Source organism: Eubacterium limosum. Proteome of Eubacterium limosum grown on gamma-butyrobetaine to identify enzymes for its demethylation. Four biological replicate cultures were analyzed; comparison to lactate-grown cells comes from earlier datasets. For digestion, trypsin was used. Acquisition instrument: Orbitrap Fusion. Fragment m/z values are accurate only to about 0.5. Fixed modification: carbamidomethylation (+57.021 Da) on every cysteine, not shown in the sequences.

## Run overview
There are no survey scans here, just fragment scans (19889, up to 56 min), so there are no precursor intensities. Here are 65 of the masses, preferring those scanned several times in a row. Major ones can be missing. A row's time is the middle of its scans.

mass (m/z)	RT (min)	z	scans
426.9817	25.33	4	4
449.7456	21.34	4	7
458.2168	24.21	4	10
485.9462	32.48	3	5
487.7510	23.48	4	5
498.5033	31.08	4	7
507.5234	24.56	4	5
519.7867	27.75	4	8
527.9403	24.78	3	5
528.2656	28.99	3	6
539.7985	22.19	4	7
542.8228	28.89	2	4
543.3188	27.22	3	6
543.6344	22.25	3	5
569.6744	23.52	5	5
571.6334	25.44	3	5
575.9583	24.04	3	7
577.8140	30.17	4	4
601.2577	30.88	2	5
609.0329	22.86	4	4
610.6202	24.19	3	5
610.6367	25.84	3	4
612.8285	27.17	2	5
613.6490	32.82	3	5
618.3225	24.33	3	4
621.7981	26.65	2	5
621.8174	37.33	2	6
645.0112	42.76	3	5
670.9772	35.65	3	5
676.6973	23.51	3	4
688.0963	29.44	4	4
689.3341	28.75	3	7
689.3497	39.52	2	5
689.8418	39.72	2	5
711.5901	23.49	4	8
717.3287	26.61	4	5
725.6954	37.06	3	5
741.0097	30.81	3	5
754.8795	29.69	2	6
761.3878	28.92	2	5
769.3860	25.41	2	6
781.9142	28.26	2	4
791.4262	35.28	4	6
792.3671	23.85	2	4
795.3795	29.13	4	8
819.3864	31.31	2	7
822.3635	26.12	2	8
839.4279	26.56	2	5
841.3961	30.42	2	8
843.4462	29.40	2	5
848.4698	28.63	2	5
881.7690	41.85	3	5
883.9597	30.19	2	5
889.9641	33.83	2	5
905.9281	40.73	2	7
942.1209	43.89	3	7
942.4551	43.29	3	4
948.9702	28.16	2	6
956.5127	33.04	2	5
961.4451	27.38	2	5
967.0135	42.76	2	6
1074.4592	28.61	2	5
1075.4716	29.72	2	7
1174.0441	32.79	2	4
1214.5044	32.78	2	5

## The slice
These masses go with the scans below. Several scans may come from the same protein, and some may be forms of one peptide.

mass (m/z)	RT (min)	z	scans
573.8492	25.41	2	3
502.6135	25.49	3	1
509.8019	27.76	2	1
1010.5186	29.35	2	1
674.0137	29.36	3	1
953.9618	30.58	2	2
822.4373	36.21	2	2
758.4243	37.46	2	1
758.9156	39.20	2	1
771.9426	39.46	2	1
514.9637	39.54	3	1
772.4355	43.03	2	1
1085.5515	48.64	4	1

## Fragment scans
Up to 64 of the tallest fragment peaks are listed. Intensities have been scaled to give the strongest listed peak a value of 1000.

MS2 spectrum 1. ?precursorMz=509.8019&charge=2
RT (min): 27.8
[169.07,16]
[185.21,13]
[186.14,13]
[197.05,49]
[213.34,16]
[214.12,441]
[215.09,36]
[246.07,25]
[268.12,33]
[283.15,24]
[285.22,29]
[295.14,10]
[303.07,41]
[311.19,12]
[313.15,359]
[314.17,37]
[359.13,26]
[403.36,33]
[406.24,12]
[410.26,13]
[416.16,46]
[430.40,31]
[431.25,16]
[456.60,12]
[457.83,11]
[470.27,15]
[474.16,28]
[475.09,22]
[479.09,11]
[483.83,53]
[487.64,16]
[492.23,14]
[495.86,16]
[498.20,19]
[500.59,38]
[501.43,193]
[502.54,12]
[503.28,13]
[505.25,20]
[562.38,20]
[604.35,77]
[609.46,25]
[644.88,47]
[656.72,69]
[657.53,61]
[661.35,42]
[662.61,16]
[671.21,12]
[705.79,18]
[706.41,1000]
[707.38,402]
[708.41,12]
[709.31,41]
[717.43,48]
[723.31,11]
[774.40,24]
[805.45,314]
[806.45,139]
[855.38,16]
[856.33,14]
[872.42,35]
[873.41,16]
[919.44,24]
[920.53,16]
Possible identities: {"VNVPSYLVK": 0.99}
Protein: Small ribosomal subunit protein uS4 (rpsD, A0AAC9QTD9)
Peak labels:
m/z 197.05: b2-NH3
m/z 214.12: b2
m/z 246.07: y2
m/z 285.22: a3
m/z 313.15: b3
m/z 359.13: y3
m/z 403.36: y7^2
m/z 505.25: y4-NH3
m/z 609.46: y5
m/z 706.41: y6
m/z 707.38: y6 iso1
m/z 805.45: y7
m/z 806.45: y7 iso1
m/z 872.42: b8
m/z 873.41: b8 iso1
m/z 919.44: y8
m/z 920.53: y8 iso1

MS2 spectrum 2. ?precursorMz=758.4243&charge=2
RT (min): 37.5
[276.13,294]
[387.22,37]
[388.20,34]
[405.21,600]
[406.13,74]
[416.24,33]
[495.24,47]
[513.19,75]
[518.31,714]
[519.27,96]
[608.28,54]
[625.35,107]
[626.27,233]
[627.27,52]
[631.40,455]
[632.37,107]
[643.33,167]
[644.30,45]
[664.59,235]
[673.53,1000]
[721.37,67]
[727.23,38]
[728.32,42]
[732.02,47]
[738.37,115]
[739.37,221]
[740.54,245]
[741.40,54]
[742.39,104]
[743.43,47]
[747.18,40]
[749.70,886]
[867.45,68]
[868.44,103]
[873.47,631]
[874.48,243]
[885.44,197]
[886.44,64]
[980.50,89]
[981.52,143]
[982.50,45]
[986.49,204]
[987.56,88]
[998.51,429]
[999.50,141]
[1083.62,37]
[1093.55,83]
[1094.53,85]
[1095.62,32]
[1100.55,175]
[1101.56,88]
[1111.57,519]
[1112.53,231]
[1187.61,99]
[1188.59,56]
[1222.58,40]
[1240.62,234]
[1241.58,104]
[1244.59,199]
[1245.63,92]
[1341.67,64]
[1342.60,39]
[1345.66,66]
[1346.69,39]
Possible identities: {"GITGSNLLEILETR": 0.99}
Protein: Small ribosomal subunit protein uS4 (rpsD, A0AAC9QTD9)
Peak labels:
m/z 276.13: y2
m/z 387.22: y3-H2O
m/z 405.21: y3
m/z 406.13: y3 iso1
m/z 416.24: b5
m/z 513.19: b6-NH3
m/z 518.31: y4
m/z 519.27: y4 iso1
m/z 625.35: b7-H2O
m/z 626.27: b7-NH3
m/z 627.27: b7-NH3 iso1
m/z 631.40: y5
m/z 632.37: y5 iso1
m/z 643.33: b7
m/z 644.30: b7 iso1
m/z 673.53: y12^2
m/z 728.32: a8
m/z 738.37: b8-H2O
m/z 739.37: b8-NH3
m/z 742.39: y6-H2O
m/z 749.70: p-H2O^2
m/z 867.45: b9-H2O
m/z 868.44: b9-NH3
m/z 873.47: y7
m/z 874.48: y7 iso1
m/z 885.44: b9
m/z 886.44: b9 iso1
m/z 980.50: b10-H2O
m/z 981.52: b10-NH3
m/z 982.50: b10-NH3 iso1
m/z 986.49: y8
m/z 987.56: y8 iso1
m/z 998.51: b10
m/z 999.50: b10 iso1
m/z 1093.55: b11-H2O
m/z 1094.53: b11-NH3
m/z 1095.62: b11-NH3 iso1
m/z 1100.55: y9
m/z 1101.56: y9 iso1
m/z 1111.57: b11
m/z 1112.53: b11 iso1
m/z 1187.61: y10
m/z 1188.59: y10 iso1
m/z 1222.58: b12-H2O
m/z 1240.62: b12
m/z 1241.58: b12 iso1
m/z 1244.59: y11
m/z 1245.63: y11 iso1
m/z 1341.67: b13
m/z 1342.60: b13 iso1
m/z 1345.66: y12
m/z 1346.69: y12 iso1

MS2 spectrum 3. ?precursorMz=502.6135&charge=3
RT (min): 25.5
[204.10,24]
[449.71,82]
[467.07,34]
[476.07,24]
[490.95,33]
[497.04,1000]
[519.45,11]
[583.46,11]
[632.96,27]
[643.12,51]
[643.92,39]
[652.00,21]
Possible identities: {"QLVQHAHFLIN(deam)GK": 0.70}
Protein: Small ribosomal subunit protein uS4 (rpsD, A0AAC9QTD9), if the peptide is right
Peak labels:
m/z 204.10: y2
m/z 497.04: p-H2O^3
m/z 632.96: y11^2
m/z 652.00: b11^2

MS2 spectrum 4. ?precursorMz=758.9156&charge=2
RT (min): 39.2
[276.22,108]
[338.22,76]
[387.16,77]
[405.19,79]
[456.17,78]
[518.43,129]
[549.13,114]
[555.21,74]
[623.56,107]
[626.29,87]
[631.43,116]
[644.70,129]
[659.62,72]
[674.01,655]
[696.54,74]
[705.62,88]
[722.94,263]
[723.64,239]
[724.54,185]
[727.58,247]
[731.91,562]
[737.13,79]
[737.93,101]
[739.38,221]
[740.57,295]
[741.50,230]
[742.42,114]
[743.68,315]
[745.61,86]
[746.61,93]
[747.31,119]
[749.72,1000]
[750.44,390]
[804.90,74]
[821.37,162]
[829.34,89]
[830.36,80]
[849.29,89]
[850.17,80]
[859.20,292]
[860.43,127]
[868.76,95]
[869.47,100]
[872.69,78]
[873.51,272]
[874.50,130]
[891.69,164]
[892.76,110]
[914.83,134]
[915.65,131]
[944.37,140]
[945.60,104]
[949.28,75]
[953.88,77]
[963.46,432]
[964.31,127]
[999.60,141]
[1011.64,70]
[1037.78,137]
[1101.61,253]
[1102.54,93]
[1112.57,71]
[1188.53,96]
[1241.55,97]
Against scan 2, this peptide measures about 0.98 Da heavier. The peaks in common include that scan's y2, y3, y4, y5, y7 and y12^2.
Possible identities: {"GITGSN(deam)LLEILETR": 0.98}
Protein: Small ribosomal subunit protein uS4 (rpsD, A0AAC9QTD9)
Peak labels:
m/z 276.22: y2
m/z 387.16: y3-H2O
m/z 405.19: y3
m/z 518.43: y4
m/z 623.56: y11^2
m/z 626.29: b7-H2O
m/z 631.43: y5
m/z 674.01: y12^2
m/z 739.38: b8-H2O
m/z 749.72: p-H2O^2
m/z 869.47: b9-NH3
m/z 873.51: y7
m/z 874.50: y7 iso1
m/z 999.60: b10
m/z 1101.61: y9
m/z 1102.54: y9 iso1
m/z 1112.57: b11
m/z 1188.53: y10
m/z 1241.55: b12

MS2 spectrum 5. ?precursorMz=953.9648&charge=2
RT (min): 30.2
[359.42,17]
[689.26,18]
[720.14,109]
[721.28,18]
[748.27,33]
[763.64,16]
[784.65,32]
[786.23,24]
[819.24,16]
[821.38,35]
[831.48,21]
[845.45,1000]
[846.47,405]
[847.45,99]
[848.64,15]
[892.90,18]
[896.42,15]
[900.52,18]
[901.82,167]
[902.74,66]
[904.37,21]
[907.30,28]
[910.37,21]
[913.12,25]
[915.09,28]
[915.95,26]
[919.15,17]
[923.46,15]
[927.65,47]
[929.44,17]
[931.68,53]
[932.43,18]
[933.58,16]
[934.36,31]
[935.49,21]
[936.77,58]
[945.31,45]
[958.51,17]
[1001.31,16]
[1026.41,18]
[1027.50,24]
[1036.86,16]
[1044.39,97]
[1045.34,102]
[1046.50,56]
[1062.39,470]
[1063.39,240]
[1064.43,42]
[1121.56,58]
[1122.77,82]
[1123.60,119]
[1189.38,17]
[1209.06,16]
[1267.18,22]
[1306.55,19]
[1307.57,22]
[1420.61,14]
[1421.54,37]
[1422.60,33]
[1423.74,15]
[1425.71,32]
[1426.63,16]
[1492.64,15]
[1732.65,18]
Possible identities: {"LQDEN(deam)GQYIPPYEAIR": 0.80, "LQ(deam)DENGQYIPPYEAIR": 0.10, "LQDENGQ(deam)YIPPYEAIR": 0.05}
Protein: Uncharacterized protein (B2M23_09760, A0AAC9QU83)
Peak labels (top candidate):
m/z 748.27: y6
m/z 786.23: b7
m/z 845.45: y7
m/z 846.47: y7 iso1
m/z 1044.39: b9-H2O
m/z 1045.34: b9-NH3
m/z 1046.50: b9-NH3 iso1
m/z 1062.39: b9
m/z 1063.39: b9 iso1
m/z 1121.56: y9
m/z 1421.54: y12
m/z 1422.60: y12 iso1

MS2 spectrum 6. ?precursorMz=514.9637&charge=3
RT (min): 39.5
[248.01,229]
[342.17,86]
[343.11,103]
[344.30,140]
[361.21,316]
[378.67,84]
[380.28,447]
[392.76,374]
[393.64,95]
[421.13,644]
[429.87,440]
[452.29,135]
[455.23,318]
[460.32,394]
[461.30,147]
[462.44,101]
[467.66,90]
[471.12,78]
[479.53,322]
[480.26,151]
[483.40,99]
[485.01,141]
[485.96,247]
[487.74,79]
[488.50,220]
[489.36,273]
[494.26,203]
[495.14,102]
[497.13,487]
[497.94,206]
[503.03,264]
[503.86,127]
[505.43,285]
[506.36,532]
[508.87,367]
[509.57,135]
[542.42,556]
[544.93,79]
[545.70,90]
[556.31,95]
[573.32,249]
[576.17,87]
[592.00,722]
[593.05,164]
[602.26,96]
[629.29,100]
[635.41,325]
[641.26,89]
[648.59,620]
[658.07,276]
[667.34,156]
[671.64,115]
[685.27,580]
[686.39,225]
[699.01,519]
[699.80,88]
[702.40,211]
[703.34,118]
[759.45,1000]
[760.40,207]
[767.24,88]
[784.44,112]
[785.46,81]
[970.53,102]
Possible identities: {"NNLITEVGELVLTK": 0.99}
Protein: Uncharacterized protein (B2M23_09760, A0AAC9QU83)
Peak labels:
m/z 248.01: y2
m/z 342.17: b3
m/z 361.21: y3
m/z 380.28: y7^2
m/z 392.76: b7^2
m/z 421.13: b8^2
m/z 429.87: y8^2
m/z 455.23: b4
m/z 460.32: y4
m/z 461.30: y4 iso1
m/z 494.26: y9^2
m/z 508.87: p-H2O^3
m/z 542.42: b10^2
m/z 544.93: y10^2
m/z 556.31: b5
m/z 573.32: y5
m/z 592.00: b11^2
m/z 648.59: b12^2
m/z 658.07: y12^2
m/z 667.34: b6-H2O
m/z 685.27: b6
m/z 686.39: b6 iso1
m/z 699.01: b13^2
m/z 702.40: y6
m/z 703.34: y6 iso1
m/z 759.45: y7
m/z 760.40: y7 iso1
m/z 784.44: b7
m/z 970.53: b9 or y9-NH3

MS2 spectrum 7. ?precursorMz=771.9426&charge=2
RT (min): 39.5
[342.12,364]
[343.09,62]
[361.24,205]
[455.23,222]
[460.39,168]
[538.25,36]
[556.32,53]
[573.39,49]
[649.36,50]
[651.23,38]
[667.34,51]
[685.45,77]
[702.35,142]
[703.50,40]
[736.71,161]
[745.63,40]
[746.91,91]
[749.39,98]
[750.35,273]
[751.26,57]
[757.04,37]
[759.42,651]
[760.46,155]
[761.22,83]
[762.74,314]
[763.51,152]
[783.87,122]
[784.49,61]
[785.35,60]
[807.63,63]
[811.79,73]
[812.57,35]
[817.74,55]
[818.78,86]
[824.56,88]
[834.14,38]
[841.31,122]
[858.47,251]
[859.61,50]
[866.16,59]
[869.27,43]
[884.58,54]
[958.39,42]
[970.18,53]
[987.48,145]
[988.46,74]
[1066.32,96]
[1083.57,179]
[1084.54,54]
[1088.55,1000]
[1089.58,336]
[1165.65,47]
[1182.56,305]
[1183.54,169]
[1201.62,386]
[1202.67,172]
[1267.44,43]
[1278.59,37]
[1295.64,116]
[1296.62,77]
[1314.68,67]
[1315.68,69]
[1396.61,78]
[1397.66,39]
The same neutral mass as scan 6, at another charge and at about the same time. Recurring here: that scan's b3, b4, b7, y3, y4, y5, y6 and y7.
Possible identities: {"NNLITEVGELVLTK": 0.99}
Protein: Uncharacterized protein (B2M23_09760, A0AAC9QU83)
Peak labels:
m/z 342.12: b3
m/z 361.24: y3
m/z 455.23: b4
m/z 460.39: y4
m/z 538.25: b5-H2O
m/z 573.39: y5
m/z 667.34: b6-H2O
m/z 702.35: y6
m/z 703.50: y6 iso1
m/z 759.42: y7
m/z 760.46: y7 iso1
m/z 762.74: p-H2O^2
m/z 784.49: b7
m/z 841.31: b8
m/z 858.47: y8
m/z 859.61: y8 iso1
m/z 987.48: y9
m/z 988.46: y9 iso1
m/z 1083.57: b10
m/z 1084.54: b10 iso1
m/z 1088.55: y10
m/z 1089.58: y10 iso1
m/z 1165.65: b11-NH3
m/z 1182.56: b11
m/z 1183.54: b11 iso1
m/z 1201.62: y11
m/z 1202.67: y11 iso1
m/z 1278.59: b12-NH3
m/z 1295.64: b12
m/z 1296.62: b12 iso1
m/z 1314.68: y12
m/z 1315.68: y12 iso1
m/z 1396.61: b13
m/z 1397.66: b13 iso1

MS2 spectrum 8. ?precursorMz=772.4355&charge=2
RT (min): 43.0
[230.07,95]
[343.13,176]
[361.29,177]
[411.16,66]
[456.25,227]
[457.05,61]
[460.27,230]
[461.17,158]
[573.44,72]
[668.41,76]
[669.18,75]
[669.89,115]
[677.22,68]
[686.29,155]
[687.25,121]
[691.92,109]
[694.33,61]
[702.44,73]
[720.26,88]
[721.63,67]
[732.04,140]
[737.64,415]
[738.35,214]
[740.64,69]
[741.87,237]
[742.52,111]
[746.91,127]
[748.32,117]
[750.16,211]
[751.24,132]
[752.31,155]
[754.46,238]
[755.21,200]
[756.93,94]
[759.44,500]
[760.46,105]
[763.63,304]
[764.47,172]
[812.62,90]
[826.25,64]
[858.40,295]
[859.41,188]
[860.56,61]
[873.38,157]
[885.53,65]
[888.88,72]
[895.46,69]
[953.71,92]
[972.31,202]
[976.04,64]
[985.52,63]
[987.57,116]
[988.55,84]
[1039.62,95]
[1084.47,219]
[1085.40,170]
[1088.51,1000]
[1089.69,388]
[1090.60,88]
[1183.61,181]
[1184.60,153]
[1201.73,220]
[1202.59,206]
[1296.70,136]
Compared with scan 7, the neutral mass is about 0.99 Da heavier. Shared peaks include that scan's y4, y5, y6, y7, y8, y9, y10 and y11.
Possible identities: {"N(deam)NLITEVGELVLTK": 0.65, "NN(deam)LITEVGELVLTK": 0.30}
Protein: Uncharacterized protein (B2M23_09760, A0AAC9QU83)
Peak labels (top candidate):
m/z 230.07: b2
m/z 343.13: b3
m/z 361.29: y3
m/z 456.25: b4
m/z 460.27: y4
m/z 573.44: y5
m/z 668.41: b6-H2O
m/z 686.29: b6
m/z 702.44: y6
m/z 759.44: y7
m/z 760.46: y7 iso1
m/z 763.63: p-H2O^2
m/z 858.40: y8
m/z 859.41: y8 iso1
m/z 987.57: y9
m/z 988.55: y9 iso1
m/z 1084.47: b10
m/z 1085.40: b10 iso1
m/z 1088.51: y10
m/z 1089.69: y10 iso1
m/z 1183.61: b11
m/z 1184.60: b11 iso1
m/z 1201.73: y11
m/z 1202.59: y11 iso1
m/z 1296.70: b12

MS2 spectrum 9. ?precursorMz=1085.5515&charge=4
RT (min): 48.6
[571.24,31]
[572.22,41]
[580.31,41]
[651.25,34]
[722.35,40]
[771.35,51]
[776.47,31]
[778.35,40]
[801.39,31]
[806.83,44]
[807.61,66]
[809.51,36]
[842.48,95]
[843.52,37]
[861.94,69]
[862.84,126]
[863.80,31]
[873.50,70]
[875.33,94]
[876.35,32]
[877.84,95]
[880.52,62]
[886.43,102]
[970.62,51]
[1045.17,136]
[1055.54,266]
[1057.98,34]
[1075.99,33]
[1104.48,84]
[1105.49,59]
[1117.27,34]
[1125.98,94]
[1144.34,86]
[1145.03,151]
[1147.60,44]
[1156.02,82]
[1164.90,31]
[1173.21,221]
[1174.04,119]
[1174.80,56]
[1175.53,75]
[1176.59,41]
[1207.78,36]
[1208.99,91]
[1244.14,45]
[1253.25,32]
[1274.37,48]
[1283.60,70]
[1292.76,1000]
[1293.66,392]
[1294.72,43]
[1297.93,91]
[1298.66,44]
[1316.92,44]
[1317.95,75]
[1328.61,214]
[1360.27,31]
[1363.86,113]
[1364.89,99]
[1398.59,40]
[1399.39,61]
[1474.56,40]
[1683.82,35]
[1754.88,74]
Possible identities: not identified

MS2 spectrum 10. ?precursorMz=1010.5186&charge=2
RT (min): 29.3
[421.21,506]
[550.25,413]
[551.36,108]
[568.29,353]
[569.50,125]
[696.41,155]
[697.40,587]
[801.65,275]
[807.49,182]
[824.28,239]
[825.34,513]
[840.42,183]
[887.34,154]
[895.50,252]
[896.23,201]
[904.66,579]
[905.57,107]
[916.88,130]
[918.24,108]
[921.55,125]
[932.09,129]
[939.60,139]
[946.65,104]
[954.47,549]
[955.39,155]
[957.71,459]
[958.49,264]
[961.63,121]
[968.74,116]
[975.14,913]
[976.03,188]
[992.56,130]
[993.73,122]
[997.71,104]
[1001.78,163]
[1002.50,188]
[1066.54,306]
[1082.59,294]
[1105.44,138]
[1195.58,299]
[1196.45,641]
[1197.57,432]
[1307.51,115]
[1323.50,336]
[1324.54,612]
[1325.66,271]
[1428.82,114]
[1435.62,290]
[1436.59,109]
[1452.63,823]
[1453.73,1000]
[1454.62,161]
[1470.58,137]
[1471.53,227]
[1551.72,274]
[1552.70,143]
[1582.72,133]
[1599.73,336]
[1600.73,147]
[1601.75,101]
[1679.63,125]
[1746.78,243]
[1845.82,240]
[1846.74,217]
Possible identities: {"LVQQVQQNQEQFEFVR": 0.99}
Protein: Uncharacterized protein (B2M23_09760, A0AAC9QU83)
Peak labels:
m/z 421.21: y3
m/z 550.25: y4
m/z 568.29: b5
m/z 696.41: b6
m/z 697.40: y5
m/z 807.49: b7-NH3
m/z 824.28: b7
m/z 825.34: y6
m/z 840.42: y13^2
m/z 895.50: y14-H2O^2
m/z 904.66: y14^2
m/z 954.47: y7
m/z 955.39: y7 iso1
m/z 1001.78: p-H2O^2
m/z 1066.54: b9
m/z 1082.59: y8
m/z 1195.58: b10
m/z 1196.45: y9
m/z 1197.57: y9 iso1
m/z 1307.51: y10-NH3
m/z 1323.50: b11
m/z 1324.54: y10
m/z 1325.66: y10 iso1
m/z 1435.62: y11-NH3
m/z 1436.59: y11-NH3 iso1
m/z 1452.63: y11
m/z 1470.58: b12
m/z 1551.72: y12
m/z 1552.70: y12 iso1
m/z 1582.72: b13-NH3
m/z 1599.73: b13
m/z 1600.73: b13 iso1
m/z 1679.63: y13
m/z 1746.78: b14
m/z 1845.82: b15
m/z 1846.74: b15 iso1

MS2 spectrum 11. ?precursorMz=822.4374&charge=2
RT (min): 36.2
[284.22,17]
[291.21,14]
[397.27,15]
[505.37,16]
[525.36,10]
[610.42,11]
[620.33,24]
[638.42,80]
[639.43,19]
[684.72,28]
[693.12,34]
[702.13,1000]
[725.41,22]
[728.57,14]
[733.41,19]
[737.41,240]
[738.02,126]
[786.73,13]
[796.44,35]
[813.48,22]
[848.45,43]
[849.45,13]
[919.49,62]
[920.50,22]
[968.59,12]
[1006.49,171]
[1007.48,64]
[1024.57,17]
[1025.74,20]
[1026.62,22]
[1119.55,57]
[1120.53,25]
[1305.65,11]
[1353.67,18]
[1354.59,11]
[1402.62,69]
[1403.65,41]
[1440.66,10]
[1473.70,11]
Possible identities: {"AVAPWLSADLDTLSGK": 0.99}
Protein: Small ribosomal subunit protein uS4 (rpsD, A0AAC9QTD9)
Peak labels:
m/z 291.21: y3
m/z 505.37: y5
m/z 638.42: b6
m/z 639.43: b6 iso1
m/z 702.13: y13^2
m/z 725.41: b7
m/z 733.41: y7
m/z 737.41: y14^2
m/z 796.44: b8
m/z 813.48: p-H2O^2
m/z 848.45: y8
m/z 849.45: y8 iso1
m/z 919.49: y9
m/z 920.50: y9 iso1
m/z 1006.49: y10
m/z 1007.48: y10 iso1
m/z 1024.57: b10
m/z 1119.55: y11
m/z 1120.53: y11 iso1
m/z 1353.67: b13
m/z 1354.59: b13 iso1
m/z 1402.62: y13
m/z 1403.65: y13 iso1

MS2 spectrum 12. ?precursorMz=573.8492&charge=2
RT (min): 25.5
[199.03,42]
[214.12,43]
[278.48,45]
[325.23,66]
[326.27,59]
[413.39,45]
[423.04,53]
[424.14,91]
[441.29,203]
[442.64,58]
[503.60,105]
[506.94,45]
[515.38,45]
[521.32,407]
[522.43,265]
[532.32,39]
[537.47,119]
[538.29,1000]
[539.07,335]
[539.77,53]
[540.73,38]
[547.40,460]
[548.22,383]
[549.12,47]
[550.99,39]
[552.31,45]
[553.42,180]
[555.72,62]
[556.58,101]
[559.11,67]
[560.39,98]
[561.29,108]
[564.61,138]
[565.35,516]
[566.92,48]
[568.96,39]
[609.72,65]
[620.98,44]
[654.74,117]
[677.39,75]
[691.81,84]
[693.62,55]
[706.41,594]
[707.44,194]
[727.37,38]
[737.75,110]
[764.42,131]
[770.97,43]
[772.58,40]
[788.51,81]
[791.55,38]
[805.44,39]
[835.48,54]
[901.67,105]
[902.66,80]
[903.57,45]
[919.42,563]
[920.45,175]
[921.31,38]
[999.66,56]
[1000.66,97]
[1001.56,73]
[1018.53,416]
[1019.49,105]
Compared with scan 1, the neutral mass is about 128.09 Da heavier. Shared peaks include that scan's y6, y7 and y8. Shifted by that mass: scan 1's b3 to 441.29 (b4 here), b8 to 1000.66 (b9 here).
Possible identities: {"KVNVPSYLVK": 0.99}
Protein: Small ribosomal subunit protein uS4 (rpsD, A0AAC9QTD9)
Peak labels:
m/z 325.23: b3-NH3
m/z 413.39: a4
m/z 424.14: b4-NH3
m/z 441.29: b4
m/z 521.32: b5-NH3
m/z 538.29: b5
m/z 564.61: p-H2O^2
m/z 706.41: y6
m/z 707.44: y6 iso1
m/z 788.51: b7
m/z 805.44: y7
m/z 901.67: b8
m/z 919.42: y8
m/z 920.45: y8 iso1
m/z 1000.66: b9
m/z 1018.53: y9
m/z 1019.49: y9 iso1

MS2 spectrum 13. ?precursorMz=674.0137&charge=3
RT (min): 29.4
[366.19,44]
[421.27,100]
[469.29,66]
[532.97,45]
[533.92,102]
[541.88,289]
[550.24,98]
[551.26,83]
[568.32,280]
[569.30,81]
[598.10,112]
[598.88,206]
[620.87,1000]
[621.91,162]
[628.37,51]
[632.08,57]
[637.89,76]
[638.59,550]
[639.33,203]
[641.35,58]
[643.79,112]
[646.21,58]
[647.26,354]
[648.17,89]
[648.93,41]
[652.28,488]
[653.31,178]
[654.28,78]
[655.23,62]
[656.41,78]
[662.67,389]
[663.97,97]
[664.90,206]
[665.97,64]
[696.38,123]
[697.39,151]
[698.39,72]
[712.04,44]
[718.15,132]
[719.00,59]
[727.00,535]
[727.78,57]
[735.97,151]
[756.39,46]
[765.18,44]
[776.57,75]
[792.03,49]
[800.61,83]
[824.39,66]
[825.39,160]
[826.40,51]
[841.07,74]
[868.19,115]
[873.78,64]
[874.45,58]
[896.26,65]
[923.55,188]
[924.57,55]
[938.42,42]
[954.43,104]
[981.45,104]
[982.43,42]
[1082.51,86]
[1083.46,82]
Same neutral mass as scan 10, at another charge and at about the same time. Recurring here: scan 10's b6, b7, y3, y4, y5, y6, y7 and y8.
Possible identities: {"LVQQVQQNQEQFEFVR": 0.99}
Protein: Uncharacterized protein (B2M23_09760, A0AAC9QU83)
Peak labels:
m/z 421.27: y3
m/z 469.29: b4
m/z 533.92: b9^2
m/z 541.88: y8^2
m/z 550.24: y4
m/z 568.32: b5
m/z 569.30: b5 iso1
m/z 598.88: y9^2
m/z 662.67: y10^2 or b11^2
m/z 696.38: b6
m/z 697.39: y5
m/z 698.39: y5 iso1
m/z 727.00: y11^2
m/z 735.97: b12^2
m/z 776.57: y12^2
m/z 800.61: b13^2
m/z 824.39: b7
m/z 825.39: y6
m/z 826.40: y6 iso1
m/z 923.55: b15^2
m/z 938.42: b8
m/z 954.43: y7
m/z 1082.51: y8

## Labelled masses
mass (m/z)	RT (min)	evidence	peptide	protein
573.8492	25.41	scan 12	KVNVPSYLVK	rpsD
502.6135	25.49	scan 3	QLVQHAHFLIN(deam)GK (uncertain)	rpsD, if the peptide is right
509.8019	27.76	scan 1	VNVPSYLVK	rpsD
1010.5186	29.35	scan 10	LVQQVQQNQEQFEFVR	Uncharacterized protein (A0AAC9QU83)
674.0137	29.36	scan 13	LVQQVQQNQEQFEFVR	Uncharacterized protein (A0AAC9QU83)
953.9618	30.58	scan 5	LQDEN(deam)GQYIPPYEAIR (site uncertain)	Uncharacterized protein (A0AAC9QU83)
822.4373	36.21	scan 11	AVAPWLSADLDTLSGK	rpsD
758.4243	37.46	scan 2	GITGSNLLEILETR	rpsD
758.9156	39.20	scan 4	GITGSN(deam)LLEILETR	rpsD
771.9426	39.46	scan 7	NNLITEVGELVLTK	Uncharacterized protein (A0AAC9QU83)
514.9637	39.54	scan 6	NNLITEVGELVLTK	Uncharacterized protein (A0AAC9QU83)
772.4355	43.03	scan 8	N(deam)NLITEVGELVLTK (site uncertain)	Uncharacterized protein (A0AAC9QU83)
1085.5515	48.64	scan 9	unknown	-

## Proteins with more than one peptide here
- Scans 1, 2, 4, 11 and 12: 4 peptides of Small ribosomal subunit protein uS4 (rpsD, A0AAC9QTD9). These scans cover residues 87-100, 132-141 and 169-184 of its 209 residues. Scan 3 may belong here too.
- Scans 5, 6, 7, 8, 10 and 13: 3 peptides of Uncharacterized protein (B2M23_09760, A0AAC9QU83). These scans cover residues 575-590, 595-608 and 717-732 of its 789 residues.